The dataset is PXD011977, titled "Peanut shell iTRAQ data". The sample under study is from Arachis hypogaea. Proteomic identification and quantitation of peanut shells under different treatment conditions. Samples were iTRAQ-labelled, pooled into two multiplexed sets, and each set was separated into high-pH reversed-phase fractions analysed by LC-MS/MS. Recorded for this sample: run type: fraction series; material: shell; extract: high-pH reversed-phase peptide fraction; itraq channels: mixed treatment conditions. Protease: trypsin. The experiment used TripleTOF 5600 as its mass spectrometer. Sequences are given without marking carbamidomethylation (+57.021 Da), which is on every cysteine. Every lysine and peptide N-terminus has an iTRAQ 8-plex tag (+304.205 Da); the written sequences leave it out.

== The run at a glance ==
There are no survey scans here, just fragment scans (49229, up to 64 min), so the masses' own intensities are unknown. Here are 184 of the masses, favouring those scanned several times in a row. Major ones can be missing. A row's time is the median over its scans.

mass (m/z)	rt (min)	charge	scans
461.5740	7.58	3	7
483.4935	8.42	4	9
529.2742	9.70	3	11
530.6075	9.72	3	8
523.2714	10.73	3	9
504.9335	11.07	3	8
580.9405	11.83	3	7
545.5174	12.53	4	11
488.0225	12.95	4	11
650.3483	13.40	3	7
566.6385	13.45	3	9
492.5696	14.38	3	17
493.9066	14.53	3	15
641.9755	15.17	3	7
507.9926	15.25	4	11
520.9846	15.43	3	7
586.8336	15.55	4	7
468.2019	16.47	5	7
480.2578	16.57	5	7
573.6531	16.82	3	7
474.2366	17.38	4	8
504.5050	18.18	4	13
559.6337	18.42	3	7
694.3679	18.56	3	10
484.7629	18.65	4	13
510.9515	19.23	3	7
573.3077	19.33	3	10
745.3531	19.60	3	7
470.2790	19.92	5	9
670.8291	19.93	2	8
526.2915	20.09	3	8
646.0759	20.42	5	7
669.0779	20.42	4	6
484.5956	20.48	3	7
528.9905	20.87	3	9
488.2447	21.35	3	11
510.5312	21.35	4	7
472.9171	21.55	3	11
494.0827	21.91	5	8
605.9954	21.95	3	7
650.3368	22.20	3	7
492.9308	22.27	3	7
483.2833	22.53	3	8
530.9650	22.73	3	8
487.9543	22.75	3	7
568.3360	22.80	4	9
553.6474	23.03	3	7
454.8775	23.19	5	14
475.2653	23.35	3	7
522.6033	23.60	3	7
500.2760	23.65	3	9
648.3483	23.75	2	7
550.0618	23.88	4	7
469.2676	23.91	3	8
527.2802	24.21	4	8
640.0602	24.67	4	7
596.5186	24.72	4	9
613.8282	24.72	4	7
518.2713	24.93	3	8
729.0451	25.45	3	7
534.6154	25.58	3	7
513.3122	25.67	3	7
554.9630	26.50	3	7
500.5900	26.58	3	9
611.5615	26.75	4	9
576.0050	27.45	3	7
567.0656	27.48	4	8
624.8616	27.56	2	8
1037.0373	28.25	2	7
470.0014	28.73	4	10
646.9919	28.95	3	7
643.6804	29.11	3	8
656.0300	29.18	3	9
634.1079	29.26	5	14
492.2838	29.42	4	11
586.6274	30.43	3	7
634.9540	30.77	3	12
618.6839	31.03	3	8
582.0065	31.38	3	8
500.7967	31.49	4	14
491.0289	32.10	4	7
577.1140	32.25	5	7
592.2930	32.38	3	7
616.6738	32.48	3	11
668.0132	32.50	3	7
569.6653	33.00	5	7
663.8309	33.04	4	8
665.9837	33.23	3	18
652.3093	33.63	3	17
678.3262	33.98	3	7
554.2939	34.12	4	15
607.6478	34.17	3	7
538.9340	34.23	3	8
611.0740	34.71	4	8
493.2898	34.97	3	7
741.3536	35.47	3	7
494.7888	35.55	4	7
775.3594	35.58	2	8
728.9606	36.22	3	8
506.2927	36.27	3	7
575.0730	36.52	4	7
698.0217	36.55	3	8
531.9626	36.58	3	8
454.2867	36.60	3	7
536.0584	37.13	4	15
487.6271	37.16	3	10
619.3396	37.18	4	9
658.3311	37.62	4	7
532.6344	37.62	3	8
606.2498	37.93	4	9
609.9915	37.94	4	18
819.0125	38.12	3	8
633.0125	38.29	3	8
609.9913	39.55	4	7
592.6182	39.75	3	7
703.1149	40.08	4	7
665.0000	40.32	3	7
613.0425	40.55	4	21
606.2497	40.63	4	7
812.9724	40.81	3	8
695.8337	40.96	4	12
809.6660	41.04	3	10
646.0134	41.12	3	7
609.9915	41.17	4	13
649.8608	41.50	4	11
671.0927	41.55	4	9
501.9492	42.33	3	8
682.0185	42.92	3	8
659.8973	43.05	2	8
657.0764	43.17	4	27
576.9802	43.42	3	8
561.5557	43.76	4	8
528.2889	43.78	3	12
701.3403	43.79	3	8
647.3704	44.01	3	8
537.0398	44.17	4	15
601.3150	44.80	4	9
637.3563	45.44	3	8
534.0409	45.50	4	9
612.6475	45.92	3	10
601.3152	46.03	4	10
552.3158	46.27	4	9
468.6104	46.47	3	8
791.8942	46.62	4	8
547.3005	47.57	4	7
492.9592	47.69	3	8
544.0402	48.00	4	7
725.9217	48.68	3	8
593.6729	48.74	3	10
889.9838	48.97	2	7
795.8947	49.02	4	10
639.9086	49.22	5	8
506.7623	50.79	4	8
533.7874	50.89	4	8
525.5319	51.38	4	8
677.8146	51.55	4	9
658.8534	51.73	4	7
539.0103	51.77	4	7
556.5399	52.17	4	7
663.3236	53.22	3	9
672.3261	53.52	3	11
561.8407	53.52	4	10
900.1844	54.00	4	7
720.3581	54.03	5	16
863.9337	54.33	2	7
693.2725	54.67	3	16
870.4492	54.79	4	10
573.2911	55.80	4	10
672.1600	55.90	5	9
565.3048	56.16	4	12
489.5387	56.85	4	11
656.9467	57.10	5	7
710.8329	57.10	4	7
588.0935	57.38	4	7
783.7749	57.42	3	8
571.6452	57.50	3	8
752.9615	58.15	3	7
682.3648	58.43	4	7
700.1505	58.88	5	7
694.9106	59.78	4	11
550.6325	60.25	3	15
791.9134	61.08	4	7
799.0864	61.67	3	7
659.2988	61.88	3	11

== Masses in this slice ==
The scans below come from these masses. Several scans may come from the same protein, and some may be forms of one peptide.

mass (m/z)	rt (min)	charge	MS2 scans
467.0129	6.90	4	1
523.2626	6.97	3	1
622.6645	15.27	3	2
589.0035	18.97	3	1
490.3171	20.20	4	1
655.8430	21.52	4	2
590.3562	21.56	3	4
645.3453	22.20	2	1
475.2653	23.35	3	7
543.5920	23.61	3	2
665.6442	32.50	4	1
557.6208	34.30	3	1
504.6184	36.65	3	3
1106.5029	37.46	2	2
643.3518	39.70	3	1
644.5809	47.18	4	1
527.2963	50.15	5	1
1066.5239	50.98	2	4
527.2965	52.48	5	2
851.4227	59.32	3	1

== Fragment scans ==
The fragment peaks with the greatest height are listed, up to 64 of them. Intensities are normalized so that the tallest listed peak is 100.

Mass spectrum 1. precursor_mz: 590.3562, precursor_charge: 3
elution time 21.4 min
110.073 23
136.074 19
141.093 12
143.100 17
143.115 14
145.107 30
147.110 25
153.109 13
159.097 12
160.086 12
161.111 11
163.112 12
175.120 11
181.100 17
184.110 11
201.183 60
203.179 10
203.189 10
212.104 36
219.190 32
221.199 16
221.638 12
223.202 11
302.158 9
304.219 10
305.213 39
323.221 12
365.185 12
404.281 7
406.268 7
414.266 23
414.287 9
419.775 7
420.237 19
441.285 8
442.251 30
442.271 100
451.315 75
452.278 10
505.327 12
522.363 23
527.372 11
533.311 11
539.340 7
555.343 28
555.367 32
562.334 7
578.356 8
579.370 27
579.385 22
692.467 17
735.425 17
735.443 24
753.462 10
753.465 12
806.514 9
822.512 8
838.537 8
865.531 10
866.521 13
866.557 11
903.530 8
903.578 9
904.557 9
Fragment annotation:
442.271  b1
451.315  y1
305.213  intact tag
555.367  b2
579.370  y3
735.443  b4-H2O
110.073  immonium H
522.363  y2
414.266  a1
692.467  y4
505.327  y2-NH3
221.638  b1²⁺
527.372  a2
866.557  b5
452.278  y6²⁺
753.462  b4
806.514  y5
903.578  y6
562.334  y3-NH3
539.340  b7²⁺
Top hit: HLPTLPNLGAK - 0.99
Protein: Lipoxygenase (DS421_19g647410, A0A6B9V5K7)

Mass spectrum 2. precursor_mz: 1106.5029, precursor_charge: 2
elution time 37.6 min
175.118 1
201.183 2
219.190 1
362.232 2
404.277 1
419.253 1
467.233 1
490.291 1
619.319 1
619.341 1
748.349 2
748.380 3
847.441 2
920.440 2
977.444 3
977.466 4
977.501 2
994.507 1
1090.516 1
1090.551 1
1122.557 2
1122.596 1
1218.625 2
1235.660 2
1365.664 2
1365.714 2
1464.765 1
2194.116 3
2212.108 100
Fragment annotation: nothing assigned
Top hit: unassigned

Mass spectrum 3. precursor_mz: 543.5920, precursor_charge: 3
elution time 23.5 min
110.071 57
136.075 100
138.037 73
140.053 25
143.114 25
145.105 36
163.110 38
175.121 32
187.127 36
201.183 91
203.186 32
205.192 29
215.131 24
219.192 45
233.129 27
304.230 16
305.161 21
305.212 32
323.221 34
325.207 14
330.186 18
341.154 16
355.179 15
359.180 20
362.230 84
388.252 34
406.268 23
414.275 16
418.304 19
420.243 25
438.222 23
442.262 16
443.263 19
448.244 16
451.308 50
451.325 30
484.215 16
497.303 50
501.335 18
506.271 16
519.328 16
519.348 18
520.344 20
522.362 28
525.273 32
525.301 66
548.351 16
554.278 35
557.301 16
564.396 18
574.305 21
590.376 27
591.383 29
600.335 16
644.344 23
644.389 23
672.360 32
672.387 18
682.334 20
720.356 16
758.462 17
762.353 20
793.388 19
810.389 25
Fragment annotation:
136.075  immonium Y
362.230  b1
525.301  b2
497.303  a2
554.278  y4
672.360  b3
175.121  y1
305.212  intact tag
810.389  y6
644.389  a3
305.161  y2-NH3
682.334  y5
793.388  y6-NH3
Top hit: GYFM[+15.9949]QQTMFR - 0.99
Protein: Lactoylglutathione lyase (Ahy_B03g068572, A0A445AAF6)

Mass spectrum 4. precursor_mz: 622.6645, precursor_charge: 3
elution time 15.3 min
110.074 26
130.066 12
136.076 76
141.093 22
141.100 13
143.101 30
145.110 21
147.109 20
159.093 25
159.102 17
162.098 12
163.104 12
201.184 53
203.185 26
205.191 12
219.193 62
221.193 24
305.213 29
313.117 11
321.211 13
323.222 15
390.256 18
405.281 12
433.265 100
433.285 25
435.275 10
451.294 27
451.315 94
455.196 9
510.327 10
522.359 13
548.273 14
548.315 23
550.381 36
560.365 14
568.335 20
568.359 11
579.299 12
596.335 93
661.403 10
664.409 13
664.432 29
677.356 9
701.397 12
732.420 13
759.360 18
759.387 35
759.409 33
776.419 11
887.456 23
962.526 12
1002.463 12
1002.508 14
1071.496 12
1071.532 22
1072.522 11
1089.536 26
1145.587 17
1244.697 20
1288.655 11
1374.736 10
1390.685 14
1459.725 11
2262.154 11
Fragment annotation:
433.265  b1
451.315  y1
596.335  b2
136.076  immonium Y
550.381  y2
759.387  b3
664.432  y3
305.213  intact tag
1089.536  b6
887.456  b4
568.335  a2
1071.496  b6-H2O
1002.463  b5
962.526  y6-NH3
579.299  b2-NH3
405.281  a1
1072.522  b6-NH3
455.196  internal YYQ
Top hit: QYYQDSLNVK - 0.99
Protein: Serine protease (Ahy_B09g099666, A0A444XVD8)

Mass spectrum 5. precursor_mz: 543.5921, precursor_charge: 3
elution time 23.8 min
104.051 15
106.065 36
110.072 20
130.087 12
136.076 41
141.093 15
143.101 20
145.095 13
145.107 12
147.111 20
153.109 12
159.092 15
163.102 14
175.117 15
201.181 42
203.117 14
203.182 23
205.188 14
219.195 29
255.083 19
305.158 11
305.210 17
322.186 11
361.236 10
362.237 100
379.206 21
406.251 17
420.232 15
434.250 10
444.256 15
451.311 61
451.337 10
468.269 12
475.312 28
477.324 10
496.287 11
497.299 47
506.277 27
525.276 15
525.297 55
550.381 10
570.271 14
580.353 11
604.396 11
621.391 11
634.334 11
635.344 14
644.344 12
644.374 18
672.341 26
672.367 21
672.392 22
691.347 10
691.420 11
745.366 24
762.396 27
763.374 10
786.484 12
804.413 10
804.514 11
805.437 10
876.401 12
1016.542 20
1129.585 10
Same precursor as scan 3 and at about the same time. A modification may sit on another residue here, which would move the fragments between the two sites. Recurring here: scan 3's b1, b2, b3 and y1.
Fragment annotation:
362.237  b1
525.297  b2
497.299  a2
136.076  immonium Y
506.277  y4-CH4SO
762.396  y6-CH4SO
672.367  b3
644.374  a3
305.210  intact tag
175.117  y1
104.051  immonium M
570.271  y4
322.186  y2
305.158  y2-NH3
634.334  y5-CH4SO
Top hit: GYFMQQTM[+15.9949]FR - 0.90; alternatively GYFM[+15.9949]QQTMFR - 0.05
The doubt is over which residue is modified.
Protein: Lactoylglutathione lyase (Ahy_B03g068572, A0A445AAF6)

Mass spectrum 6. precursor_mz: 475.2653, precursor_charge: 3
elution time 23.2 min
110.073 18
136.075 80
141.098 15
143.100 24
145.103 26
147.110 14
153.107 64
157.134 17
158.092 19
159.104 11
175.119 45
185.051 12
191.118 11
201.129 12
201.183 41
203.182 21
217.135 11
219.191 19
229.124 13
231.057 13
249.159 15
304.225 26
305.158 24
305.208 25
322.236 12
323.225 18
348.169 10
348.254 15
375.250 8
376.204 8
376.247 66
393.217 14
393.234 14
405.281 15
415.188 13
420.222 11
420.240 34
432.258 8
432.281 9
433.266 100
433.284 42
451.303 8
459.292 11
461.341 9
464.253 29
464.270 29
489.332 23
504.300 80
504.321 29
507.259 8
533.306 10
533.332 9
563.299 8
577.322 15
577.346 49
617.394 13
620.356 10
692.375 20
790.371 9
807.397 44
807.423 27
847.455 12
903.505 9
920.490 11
Fragment annotation:
433.266  b1
504.300  b2
577.346  y5
175.119  y1
807.397  y7
464.253  y4
305.208  intact tag
305.158  y2-NH3
692.375  y6
158.092  y1-NH3
405.281  a1
393.217  y3
415.188  internal ALN[+0.9840]D
617.394  b3
847.455  b5
920.490  y8
790.371  y7-NH3
376.204  y3-NH3
Top hit: QALN[+0.9840]DLAAFR - 0.85; alternatively QALNDLAAFR picked at isotope +1 - 0.05
The extra dalton could be deamidation or an isotope peak.
Protein: Serine protease (Ahy_B09g099666, A0A444XVD8)

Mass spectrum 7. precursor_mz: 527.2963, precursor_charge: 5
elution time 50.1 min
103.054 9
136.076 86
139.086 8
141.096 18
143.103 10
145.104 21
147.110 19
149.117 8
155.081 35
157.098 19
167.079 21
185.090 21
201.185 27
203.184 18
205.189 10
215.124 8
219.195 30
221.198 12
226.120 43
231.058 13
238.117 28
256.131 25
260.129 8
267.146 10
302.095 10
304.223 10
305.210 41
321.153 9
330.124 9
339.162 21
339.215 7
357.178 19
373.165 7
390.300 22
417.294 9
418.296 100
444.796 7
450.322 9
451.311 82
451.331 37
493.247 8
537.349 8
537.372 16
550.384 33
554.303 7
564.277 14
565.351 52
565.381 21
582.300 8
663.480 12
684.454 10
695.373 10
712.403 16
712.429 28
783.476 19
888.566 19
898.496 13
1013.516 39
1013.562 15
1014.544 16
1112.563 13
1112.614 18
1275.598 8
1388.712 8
Fragment annotation:
418.296  b1
136.076  immonium Y
451.311  y1
565.351  b2
226.120  internal PGA
305.210  intact tag
1013.516  b6
155.081  internal PG
550.384  y2
238.117  internal PSA-H2O
712.429  b3
256.131  internal PSA
390.300  a1
185.090  internal PS
167.079  internal PS-H2O
357.178  internal PSAT
157.098  internal PS-CO
888.566  y6
783.476  b4
1112.614  b7
537.372  a2
898.496  b5
231.058  internal N[+0.9840]D
663.480  y3
302.095  internal AN[+0.9840]D
684.454  a3
330.124  internal N[+0.9840]DV
1388.712  b9
444.796  y6²⁺
Top hit: IFFAN[+0.9840]DVYLPSATPGALVK - 0.99
Protein: Lipoxygenase (DS421_19g647410, A0A6B9V5K7)

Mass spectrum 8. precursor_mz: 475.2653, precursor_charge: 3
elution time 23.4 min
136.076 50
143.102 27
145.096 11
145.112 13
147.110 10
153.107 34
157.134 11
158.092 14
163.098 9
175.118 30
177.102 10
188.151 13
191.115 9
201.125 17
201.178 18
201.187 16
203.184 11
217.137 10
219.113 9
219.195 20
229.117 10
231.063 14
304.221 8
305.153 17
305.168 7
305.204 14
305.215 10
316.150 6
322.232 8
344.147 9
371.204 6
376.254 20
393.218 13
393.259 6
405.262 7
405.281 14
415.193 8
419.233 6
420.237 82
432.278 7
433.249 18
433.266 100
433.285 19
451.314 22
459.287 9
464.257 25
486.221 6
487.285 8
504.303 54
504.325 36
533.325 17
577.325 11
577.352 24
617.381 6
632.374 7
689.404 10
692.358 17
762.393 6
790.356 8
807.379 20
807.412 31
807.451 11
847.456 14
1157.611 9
Same precursor as scan 6 and at about the same time. Recurring here: that scan's b3, b5, y1, y3, y4, y5, y6 and y7.
Fragment annotation:
433.266  b1
504.303  b2
807.412  y7
175.118  y1
464.257  y4
577.352  y5
692.358  y6
847.456  b5
158.092  y1-NH3
405.281  a1
393.218  y3
305.215  intact tag
344.147  internal LN[+0.9840]D
790.356  y7-NH3
487.285  b2-NH3
305.168  y2-NH3
617.381  b3
Top hit: QALN[+0.9840]DLAAFR - 0.70; alternatively QALNDLAAFR picked at isotope +1 - 0.20
The extra dalton could be deamidation or an isotope peak.
Protein: Serine protease (Ahy_B09g099666, A0A444XVD8)

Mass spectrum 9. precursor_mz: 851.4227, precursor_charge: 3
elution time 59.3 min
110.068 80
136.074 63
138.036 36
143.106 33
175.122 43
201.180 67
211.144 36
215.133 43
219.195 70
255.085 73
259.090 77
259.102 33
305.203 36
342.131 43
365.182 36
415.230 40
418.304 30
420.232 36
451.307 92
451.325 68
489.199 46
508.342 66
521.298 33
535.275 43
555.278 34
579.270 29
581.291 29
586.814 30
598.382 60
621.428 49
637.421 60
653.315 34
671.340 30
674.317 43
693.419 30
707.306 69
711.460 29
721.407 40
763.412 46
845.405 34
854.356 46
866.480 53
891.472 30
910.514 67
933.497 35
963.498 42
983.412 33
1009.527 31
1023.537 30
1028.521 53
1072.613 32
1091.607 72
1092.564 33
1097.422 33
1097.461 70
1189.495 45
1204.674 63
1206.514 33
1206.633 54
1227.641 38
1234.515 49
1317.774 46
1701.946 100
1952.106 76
Fragment annotation:
110.068  immonium H
1091.607  y9
1097.461  b7
707.306  b4
1204.674  y10
1234.515  b8
763.412  y6
854.356  b5
1317.774  y11
175.122  y1
535.275  b2
674.317  b9²⁺
963.498  y8
420.232  b1
845.405  p-NH3³⁺
983.412  b6
1206.514  a8
Top hit: DDGDFENHLIQSIAEFIQR picked at isotope +1 - 0.99
Protein: Potassium transporter (Ahy_B06g084427, A0A444YRW4)

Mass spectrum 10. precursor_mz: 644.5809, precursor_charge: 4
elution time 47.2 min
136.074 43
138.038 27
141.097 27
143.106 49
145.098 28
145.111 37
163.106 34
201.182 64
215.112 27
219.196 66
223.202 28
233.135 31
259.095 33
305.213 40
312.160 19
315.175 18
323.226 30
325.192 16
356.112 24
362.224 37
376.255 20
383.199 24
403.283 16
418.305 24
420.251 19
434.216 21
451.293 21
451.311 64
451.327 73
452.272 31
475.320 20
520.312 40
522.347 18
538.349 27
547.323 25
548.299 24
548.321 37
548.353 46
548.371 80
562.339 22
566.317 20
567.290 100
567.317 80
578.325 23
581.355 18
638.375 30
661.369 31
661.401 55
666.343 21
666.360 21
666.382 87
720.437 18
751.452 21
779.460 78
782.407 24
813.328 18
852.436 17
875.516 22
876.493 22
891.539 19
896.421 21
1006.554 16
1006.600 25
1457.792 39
Fragment annotation: nothing assigned
Top hit: unassigned

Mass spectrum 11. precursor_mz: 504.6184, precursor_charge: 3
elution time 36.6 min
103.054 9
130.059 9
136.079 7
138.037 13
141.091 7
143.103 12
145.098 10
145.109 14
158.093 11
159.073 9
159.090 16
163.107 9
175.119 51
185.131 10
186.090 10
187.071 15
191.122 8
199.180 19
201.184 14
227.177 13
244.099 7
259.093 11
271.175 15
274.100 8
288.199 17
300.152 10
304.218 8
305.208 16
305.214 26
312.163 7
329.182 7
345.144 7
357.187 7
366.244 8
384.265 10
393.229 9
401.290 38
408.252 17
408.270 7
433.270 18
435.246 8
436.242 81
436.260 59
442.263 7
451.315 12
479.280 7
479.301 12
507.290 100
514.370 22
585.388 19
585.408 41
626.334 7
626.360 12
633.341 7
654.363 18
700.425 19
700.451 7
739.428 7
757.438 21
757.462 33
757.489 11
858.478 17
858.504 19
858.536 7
Fragment annotation:
507.290  b2
436.260  b1
175.119  y1
585.408  y5
401.290  y3
757.462  y7
305.214  intact tag
514.370  y4
700.425  y6
858.504  y8
199.180  internal LL-CO
654.363  b3
288.199  y2
408.252  a1
271.175  y2-NH3
187.071  internal DA
227.177  internal LL
626.360  a3
479.301  a2
158.093  y1-NH3
185.131  internal AL
384.265  y3-NH3
300.152  internal DAL
159.073  internal TG
274.100  internal TGD
345.144  internal TGDA
739.428  y7-H2O
Top hit: MAFTGDALLIR - 0.99
Protein: persulfide dioxygenase (Ahy_A07g037014, A0A445CHM7)

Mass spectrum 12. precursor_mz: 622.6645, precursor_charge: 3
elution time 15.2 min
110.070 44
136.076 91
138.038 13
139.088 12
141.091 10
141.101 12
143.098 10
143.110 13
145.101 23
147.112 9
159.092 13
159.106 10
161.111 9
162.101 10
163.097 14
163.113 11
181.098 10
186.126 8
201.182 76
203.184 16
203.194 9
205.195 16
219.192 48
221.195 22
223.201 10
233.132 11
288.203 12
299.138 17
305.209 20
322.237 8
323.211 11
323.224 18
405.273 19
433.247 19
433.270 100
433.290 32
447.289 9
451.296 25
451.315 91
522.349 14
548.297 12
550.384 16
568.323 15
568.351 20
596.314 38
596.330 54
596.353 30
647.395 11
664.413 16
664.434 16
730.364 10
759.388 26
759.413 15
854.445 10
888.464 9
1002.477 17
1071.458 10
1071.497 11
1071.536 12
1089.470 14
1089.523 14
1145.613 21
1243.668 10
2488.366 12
Same precursor as scan 4 and at about the same time. Recurring here: that scan's b1, b2, b3, b5, b6, y1, y2 and y3.
Fragment annotation:
433.270  b1
136.076  immonium Y
451.315  y1
596.330  b2
759.388  b3
305.209  intact tag
405.273  a1
1002.477  b5
664.434  y3
550.384  y2
1089.523  b6
1071.497  b6-H2O
647.395  y3-NH3
Top hit: QYYQDSLNVK - 0.99
Protein: Serine protease (Ahy_B09g099666, A0A444XVD8)

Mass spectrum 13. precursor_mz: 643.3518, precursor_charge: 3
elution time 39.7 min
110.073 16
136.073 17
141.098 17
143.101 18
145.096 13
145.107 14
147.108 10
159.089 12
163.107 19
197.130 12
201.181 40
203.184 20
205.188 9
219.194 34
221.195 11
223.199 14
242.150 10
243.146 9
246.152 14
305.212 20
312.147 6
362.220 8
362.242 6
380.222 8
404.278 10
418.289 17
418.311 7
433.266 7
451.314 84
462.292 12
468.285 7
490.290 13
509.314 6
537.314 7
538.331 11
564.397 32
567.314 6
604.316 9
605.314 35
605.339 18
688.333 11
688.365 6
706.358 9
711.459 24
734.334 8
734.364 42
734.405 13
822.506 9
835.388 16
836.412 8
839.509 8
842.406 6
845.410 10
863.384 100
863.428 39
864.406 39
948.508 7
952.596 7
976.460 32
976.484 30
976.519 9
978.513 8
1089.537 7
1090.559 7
Fragment annotation:
863.384  b5
451.314  y1
734.364  b4
605.314  b3
564.397  y2
976.484  b6
711.459  y3
305.212  intact tag
490.290  b2
462.292  a2
845.410  b5-H2O
822.506  y4-NH3
706.358  a4
839.509  y4
1089.537  b7
952.596  y5
468.285  y5-NH3²⁺
362.242  b1
Top hit: GQDEEILQFLK - 0.99
Protein: Protein kinase domain-containing protein (Ahy_A10g047765, A0A445B3K4)

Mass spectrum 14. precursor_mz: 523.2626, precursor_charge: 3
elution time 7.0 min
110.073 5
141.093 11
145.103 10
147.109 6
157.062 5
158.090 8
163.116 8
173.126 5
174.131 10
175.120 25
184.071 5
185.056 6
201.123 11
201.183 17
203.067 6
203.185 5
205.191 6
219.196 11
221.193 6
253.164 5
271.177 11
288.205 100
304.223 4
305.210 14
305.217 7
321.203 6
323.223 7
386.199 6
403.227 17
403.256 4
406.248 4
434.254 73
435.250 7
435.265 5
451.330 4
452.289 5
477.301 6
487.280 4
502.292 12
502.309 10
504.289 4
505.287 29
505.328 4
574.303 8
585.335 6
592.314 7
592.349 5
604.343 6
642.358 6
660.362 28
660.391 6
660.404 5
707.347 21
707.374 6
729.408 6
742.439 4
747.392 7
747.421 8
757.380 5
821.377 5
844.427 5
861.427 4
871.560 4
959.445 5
Fragment annotation:
288.205  y2
434.254  b1
505.287  b2
660.362  y6
175.120  y1
707.347  b4
403.227  y3
305.210  intact tag
502.292  y4
271.177  y2-NH3
201.123  internal TV
158.090  y1-NH3
574.303  b3-H2O
747.392  y7
435.250  b1 M+1
592.314  b3
203.067  internal SD
477.301  a2
729.408  y7-H2O
642.358  y6-H2O
585.335  y5-H2O
185.056  internal SD-H2O
386.199  y3-NH3
821.377  b5
844.427  y8-NH3
959.445  y9-NH3
173.126  internal TV-CO
435.265  b1 M+1
487.280  b2-H2O
861.427  y8
406.248  a1
Top hit: EASDNSGTVDLR - 0.99
Protein: FG-GAP repeat-containing protein (Ahy_B05g079284, A0A444Z9E2)

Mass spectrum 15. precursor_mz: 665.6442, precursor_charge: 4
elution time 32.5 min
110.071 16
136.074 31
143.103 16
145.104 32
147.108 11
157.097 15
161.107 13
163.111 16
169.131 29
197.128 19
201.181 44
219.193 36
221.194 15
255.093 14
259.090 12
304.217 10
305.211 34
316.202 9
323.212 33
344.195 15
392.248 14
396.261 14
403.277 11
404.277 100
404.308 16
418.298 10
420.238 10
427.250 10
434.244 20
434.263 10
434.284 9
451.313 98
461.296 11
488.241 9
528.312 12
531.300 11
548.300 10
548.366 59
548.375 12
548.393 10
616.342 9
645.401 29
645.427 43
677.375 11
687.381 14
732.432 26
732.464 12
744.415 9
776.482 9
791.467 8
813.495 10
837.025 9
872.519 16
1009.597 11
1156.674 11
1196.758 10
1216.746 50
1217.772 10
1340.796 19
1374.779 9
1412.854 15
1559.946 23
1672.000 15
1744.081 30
Fragment annotation:
404.277  b1
451.313  y1
1216.746  b6
645.427  y3
305.211  intact tag
323.212  y3²⁺
1744.081  b11
1559.946  b9
872.519  b11²⁺
344.195  internal PVF
1412.854  b8
687.381  b4
548.375  y2
528.312  internal PVFLA
732.464  y4
434.284  y1-NH3
776.482  internal KPVF
616.342  b3
837.025  b10²⁺
Top hit: VPDAPKPVFLAIASPPK - 0.99
Protein: FAD-binding FR-type domain-containing protein (Ahy_A09g042124, A0A445BET8)

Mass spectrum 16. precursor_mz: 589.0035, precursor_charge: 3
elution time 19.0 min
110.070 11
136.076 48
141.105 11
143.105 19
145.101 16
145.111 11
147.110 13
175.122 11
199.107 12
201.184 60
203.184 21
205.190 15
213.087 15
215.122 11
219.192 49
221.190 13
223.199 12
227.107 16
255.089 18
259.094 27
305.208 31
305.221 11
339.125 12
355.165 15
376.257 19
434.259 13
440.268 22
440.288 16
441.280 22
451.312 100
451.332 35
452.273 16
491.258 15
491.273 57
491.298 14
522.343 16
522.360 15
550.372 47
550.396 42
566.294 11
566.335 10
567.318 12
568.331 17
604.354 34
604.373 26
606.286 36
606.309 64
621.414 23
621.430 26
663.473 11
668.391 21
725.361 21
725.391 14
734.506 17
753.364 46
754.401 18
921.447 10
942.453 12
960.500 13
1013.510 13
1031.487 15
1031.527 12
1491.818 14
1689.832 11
Fragment annotation:
451.312  y1
491.273  b2
550.396  y2
604.354  b3
305.208  intact tag
604.373  y3-NH3
621.430  y3
376.257  b1
734.506  y4
1013.510  b8-H2O
960.500  b7
1031.527  b8
942.453  b7-H2O
Top hit: ADLPDGSALAVK - 0.99
Protein: Protein kinase domain-containing protein (Ahy_A10g047765, A0A445B3K4)

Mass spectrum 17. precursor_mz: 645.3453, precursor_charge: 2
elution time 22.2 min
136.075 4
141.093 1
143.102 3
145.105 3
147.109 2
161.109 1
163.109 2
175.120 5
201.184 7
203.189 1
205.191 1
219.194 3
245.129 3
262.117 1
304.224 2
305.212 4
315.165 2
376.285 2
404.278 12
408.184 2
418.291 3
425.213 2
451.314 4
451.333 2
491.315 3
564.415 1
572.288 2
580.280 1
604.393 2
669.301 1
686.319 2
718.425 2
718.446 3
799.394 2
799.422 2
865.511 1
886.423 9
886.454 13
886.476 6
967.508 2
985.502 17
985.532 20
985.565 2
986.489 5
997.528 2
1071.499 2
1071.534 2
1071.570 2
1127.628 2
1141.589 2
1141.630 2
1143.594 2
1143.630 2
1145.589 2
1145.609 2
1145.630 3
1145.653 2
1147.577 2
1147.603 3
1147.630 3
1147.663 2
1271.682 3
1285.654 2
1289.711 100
Fragment annotation:
1289.711  p
886.454  y7
404.278  b1
175.120  y1
136.075  immonium Y
305.212  intact tag
491.315  b2
718.446  b4
245.129  y2-NH3
799.422  y6
408.184  y3-NH3
604.393  b3
376.285  a1
572.288  y4
686.319  y5
425.213  y3
865.511  b5
669.301  y5-NH3
Top hit: VSLNFYSR - 0.99
Protein: a variant or close relative of Lactoylglutathione lyase (Ahy_B03g068572, A0A445AAF6)

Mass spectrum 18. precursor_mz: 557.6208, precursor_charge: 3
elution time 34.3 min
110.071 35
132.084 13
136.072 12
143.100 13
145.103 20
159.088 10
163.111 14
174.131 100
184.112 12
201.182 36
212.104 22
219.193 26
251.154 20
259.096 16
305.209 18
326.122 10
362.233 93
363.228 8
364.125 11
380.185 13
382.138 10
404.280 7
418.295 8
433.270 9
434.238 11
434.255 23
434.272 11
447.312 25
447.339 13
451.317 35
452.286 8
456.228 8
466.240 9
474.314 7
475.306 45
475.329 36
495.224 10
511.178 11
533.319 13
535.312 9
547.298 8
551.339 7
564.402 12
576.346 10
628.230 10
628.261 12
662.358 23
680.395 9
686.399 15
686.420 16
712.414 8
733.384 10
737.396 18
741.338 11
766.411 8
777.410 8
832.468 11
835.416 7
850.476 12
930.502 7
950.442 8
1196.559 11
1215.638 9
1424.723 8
Fragment annotation:
362.233  b1
475.329  b2
110.071  immonium H
447.312  a2
305.209  intact tag
686.420  b4
628.261  y5
511.178  internal HEDE
364.125  internal HED-H2O
1196.559  y10
741.338  y6
495.224  internal LHED
382.138  internal HED
777.410  b11²⁺
1424.723  b10
456.228  internal IPNM
930.502  b6
Top hit: GIPNMLLHEDEV - 0.99
Protein: Multifunctional methyltransferase subunit TRM112-like protein (Ahy_A07g033518, A0A445C9G2)

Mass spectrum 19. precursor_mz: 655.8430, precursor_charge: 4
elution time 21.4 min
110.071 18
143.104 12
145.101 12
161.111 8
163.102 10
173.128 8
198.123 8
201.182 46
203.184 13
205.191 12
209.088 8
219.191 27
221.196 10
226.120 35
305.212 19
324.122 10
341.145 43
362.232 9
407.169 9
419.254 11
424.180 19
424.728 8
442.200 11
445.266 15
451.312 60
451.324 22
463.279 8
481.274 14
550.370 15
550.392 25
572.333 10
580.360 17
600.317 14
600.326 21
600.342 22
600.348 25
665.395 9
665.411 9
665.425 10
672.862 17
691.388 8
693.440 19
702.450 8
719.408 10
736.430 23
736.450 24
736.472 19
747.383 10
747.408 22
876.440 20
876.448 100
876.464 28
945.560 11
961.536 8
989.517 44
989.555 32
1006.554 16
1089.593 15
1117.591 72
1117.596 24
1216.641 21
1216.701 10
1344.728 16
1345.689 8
Fragment annotation:
876.448  b5
989.517  b6
341.145  internal PQD
550.392  y2
736.450  y4
1117.596  b7
600.342  b3
451.324  y1
747.408  b4
1216.641  b8
600.326  b8-NH3²⁺
305.212  intact tag
110.071  immonium H
672.862  b9²⁺
1344.728  b9
445.266  b2-H2O
1089.593  a7
572.333  a3
719.408  y4-NH3
665.411  y3
362.232  b1
463.279  b2
961.536  a6
Top hit: GTHFEIQVQPQDTVADVK - 0.99
Protein: DNA repair protein RAD23 (Ahy_A04g017094, A0A445D9W3)

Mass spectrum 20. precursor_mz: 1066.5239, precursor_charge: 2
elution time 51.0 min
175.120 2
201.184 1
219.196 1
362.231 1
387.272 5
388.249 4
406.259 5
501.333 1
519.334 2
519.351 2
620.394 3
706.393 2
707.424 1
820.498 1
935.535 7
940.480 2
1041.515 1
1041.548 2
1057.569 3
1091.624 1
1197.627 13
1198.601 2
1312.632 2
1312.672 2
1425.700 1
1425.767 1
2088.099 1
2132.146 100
Fragment annotation: nothing assigned
Top hit: unknown

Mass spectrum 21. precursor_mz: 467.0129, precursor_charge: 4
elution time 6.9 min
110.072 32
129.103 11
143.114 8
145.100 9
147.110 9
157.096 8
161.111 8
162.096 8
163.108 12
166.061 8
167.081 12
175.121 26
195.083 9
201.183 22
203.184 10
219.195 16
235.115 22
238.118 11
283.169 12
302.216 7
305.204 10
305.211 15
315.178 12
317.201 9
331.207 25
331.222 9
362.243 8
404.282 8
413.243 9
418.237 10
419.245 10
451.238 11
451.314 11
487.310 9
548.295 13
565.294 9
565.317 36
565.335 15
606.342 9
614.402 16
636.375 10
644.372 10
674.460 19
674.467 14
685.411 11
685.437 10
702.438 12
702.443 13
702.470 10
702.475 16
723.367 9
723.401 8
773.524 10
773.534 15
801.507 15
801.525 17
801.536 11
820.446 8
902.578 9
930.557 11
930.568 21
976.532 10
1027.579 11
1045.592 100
Fragment annotation:
1045.592  b7
565.317  y5
110.072  immonium H
175.121  y1
331.207  y3
235.115  internal PH
930.568  b6
674.460  a4
801.525  b5
614.402  b3-NH3
305.211  intact tag
773.534  a5
548.295  y5-NH3
702.443  b4
283.169  y5²⁺
451.238  y4-NH3
1027.579  b7-H2O
129.103  internal GV-CO
636.375  y6
685.437  b4-NH3
902.578  a6
606.342  b9-H2O²⁺
413.243  internal LAVE
157.096  internal GV
820.446  y8
723.401  y7
Top hit: RGLAVEDPSAPHGVR - 0.99
Protein: Lipoxygenase (DS421_19g647410, A0A6B9V5K7)

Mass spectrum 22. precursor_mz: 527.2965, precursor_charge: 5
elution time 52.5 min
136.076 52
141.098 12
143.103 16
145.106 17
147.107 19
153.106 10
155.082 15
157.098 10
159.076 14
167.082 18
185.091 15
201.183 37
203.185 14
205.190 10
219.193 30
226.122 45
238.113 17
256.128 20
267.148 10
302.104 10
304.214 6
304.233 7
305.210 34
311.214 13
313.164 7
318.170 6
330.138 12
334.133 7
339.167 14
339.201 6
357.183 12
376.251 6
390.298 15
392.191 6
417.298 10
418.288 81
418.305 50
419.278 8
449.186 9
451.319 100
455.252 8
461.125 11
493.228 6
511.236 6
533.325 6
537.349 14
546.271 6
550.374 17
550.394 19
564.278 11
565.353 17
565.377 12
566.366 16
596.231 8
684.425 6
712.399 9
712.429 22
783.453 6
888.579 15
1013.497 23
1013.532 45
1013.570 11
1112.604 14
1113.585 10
The same precursor as scan 7, but 2 min later. Recurring here: scan 7's b1, b3, b6, b7, y1, y2 and y6.
Fragment annotation:
451.319  y1
136.076  immonium Y
418.305  b1
226.122  internal PGA
1013.532  b6
305.210  intact tag
712.429  b3
256.128  internal PSA
550.394  y2
565.353  y9-H2O²⁺
390.298  a1
888.579  y6
1112.604  b7
537.349  a2
565.377  b2
357.183  internal PSAT
302.104  internal AN[+0.9840]D
684.425  a3
339.201  internal PGAL
783.453  b4
Top hit: IFFAN[+0.9840]DVYLPSATPGALVK - 0.95
Protein: Lipoxygenase (DS421_19g647410, A0A6B9V5K7)

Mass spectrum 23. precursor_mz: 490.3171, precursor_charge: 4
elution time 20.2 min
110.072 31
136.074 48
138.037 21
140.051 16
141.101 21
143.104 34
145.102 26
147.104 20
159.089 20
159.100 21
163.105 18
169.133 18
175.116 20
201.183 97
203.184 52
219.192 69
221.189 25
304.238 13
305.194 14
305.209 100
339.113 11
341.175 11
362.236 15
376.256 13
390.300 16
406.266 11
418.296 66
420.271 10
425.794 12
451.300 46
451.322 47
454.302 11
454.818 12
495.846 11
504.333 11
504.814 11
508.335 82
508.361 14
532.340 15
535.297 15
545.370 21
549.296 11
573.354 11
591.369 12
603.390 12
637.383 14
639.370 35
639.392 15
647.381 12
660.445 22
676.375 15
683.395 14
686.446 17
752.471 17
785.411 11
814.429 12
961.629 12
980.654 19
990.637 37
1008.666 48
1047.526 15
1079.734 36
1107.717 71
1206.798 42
Fragment annotation:
305.209  intact tag
508.335  y2
1107.717  b5
418.296  b1
1008.666  b4
451.322  y1
1206.798  b6
990.637  b4-H2O
1079.734  a5
639.370  y3
660.445  b7²⁺
545.370  b5-H2O²⁺
752.471  y4
390.300  a1
591.369  internal KGT
425.794  b2²⁺
495.846  b4-H2O²⁺
454.302  b3²⁺
Top hit: IKGTVVLMGK - 0.99
Protein: a variant or close relative of Lipoxygenase (DS421_19g647410, A0A6B9V5K7)

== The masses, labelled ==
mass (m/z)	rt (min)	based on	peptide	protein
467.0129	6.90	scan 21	RGLAVEDPSAPHGVR	Lipoxygenase (A0A6B9V5K7)
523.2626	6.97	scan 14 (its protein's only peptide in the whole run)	EASDNSGTVDLR	FG-GAP repeat-containing protein (A0A444Z9E2) (rests on one peptide)
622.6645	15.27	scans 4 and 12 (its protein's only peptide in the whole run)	QYYQDSLNVK	Serine protease (A0A444XVD8) (rests on one peptide)
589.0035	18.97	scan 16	ADLPDGSALAVK	Protein kinase domain-containing protein (A0A445B3K4)
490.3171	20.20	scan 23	IKGTVVLMGK	a variant or close relative of Lipoxygenase (A0A6B9V5K7)
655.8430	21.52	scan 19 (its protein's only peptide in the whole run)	GTHFEIQVQPQDTVADVK	DNA repair protein RAD23 (A0A445D9W3) (rests on one peptide)
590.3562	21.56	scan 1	HLPTLPNLGAK	Lipoxygenase (A0A6B9V5K7)
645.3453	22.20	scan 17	VSLNFYSR	a variant or close relative of Lactoylglutathione lyase (A0A445AAF6)
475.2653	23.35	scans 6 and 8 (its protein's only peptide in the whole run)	QALN[+0.9840]DLAAFR	Serine protease (A0A444XVD8) (rests on one peptide)
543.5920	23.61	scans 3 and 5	GYFM[+15.9949]QQTMFR	Lactoylglutathione lyase (A0A445AAF6)
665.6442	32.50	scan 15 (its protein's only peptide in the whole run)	VPDAPKPVFLAIASPPK	FAD-binding FR-type domain-containing protein (A0A445BET8) (rests on one peptide)
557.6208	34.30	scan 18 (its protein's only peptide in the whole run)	GIPNMLLHEDEV	Multifunctional methyltransferase subunit TRM112-like protein (A0A445C9G2) (rests on one peptide)
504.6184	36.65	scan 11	MAFTGDALLIR	persulfide dioxygenase (A0A445CHM7)
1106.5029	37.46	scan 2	unassigned	-
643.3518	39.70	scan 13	GQDEEILQFLK	Protein kinase domain-containing protein (A0A445B3K4)
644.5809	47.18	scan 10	unassigned	-
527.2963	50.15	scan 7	IFFAN[+0.9840]DVYLPSATPGALVK	Lipoxygenase (A0A6B9V5K7)
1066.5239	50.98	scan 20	unassigned	-
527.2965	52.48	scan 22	IFFAN[+0.9840]DVYLPSATPGALVK	Lipoxygenase (A0A6B9V5K7)
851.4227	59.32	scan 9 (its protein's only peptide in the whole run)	DDGDFENHLIQSIAEFIQR picked at isotope +1	Potassium transporter (A0A444YRW4) (rests on one peptide)

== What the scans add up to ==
- Scans 1, 7, 21, 22 and 23: 4 peptides of Lipoxygenase (DS421_19g647410, A0A6B9V5K7) or of its close relatives.
- Scans 3, 5 and 17: 2 peptides of Lactoylglutathione lyase (Ahy_B03g068572, A0A445AAF6) or of its close relatives.
- Scans 4, 6, 8 and 12: 2 peptides of Serine protease (Ahy_B09g099666, A0A444XVD8). These scans cover residues 144-163 of its 531 residues.
- Scans 13 and 16: 2 peptides of Protein kinase domain-containing protein (Ahy_A10g047765, A0A445B3K4). These scans cover residues 322-333 and 542-552 of its 601 residues.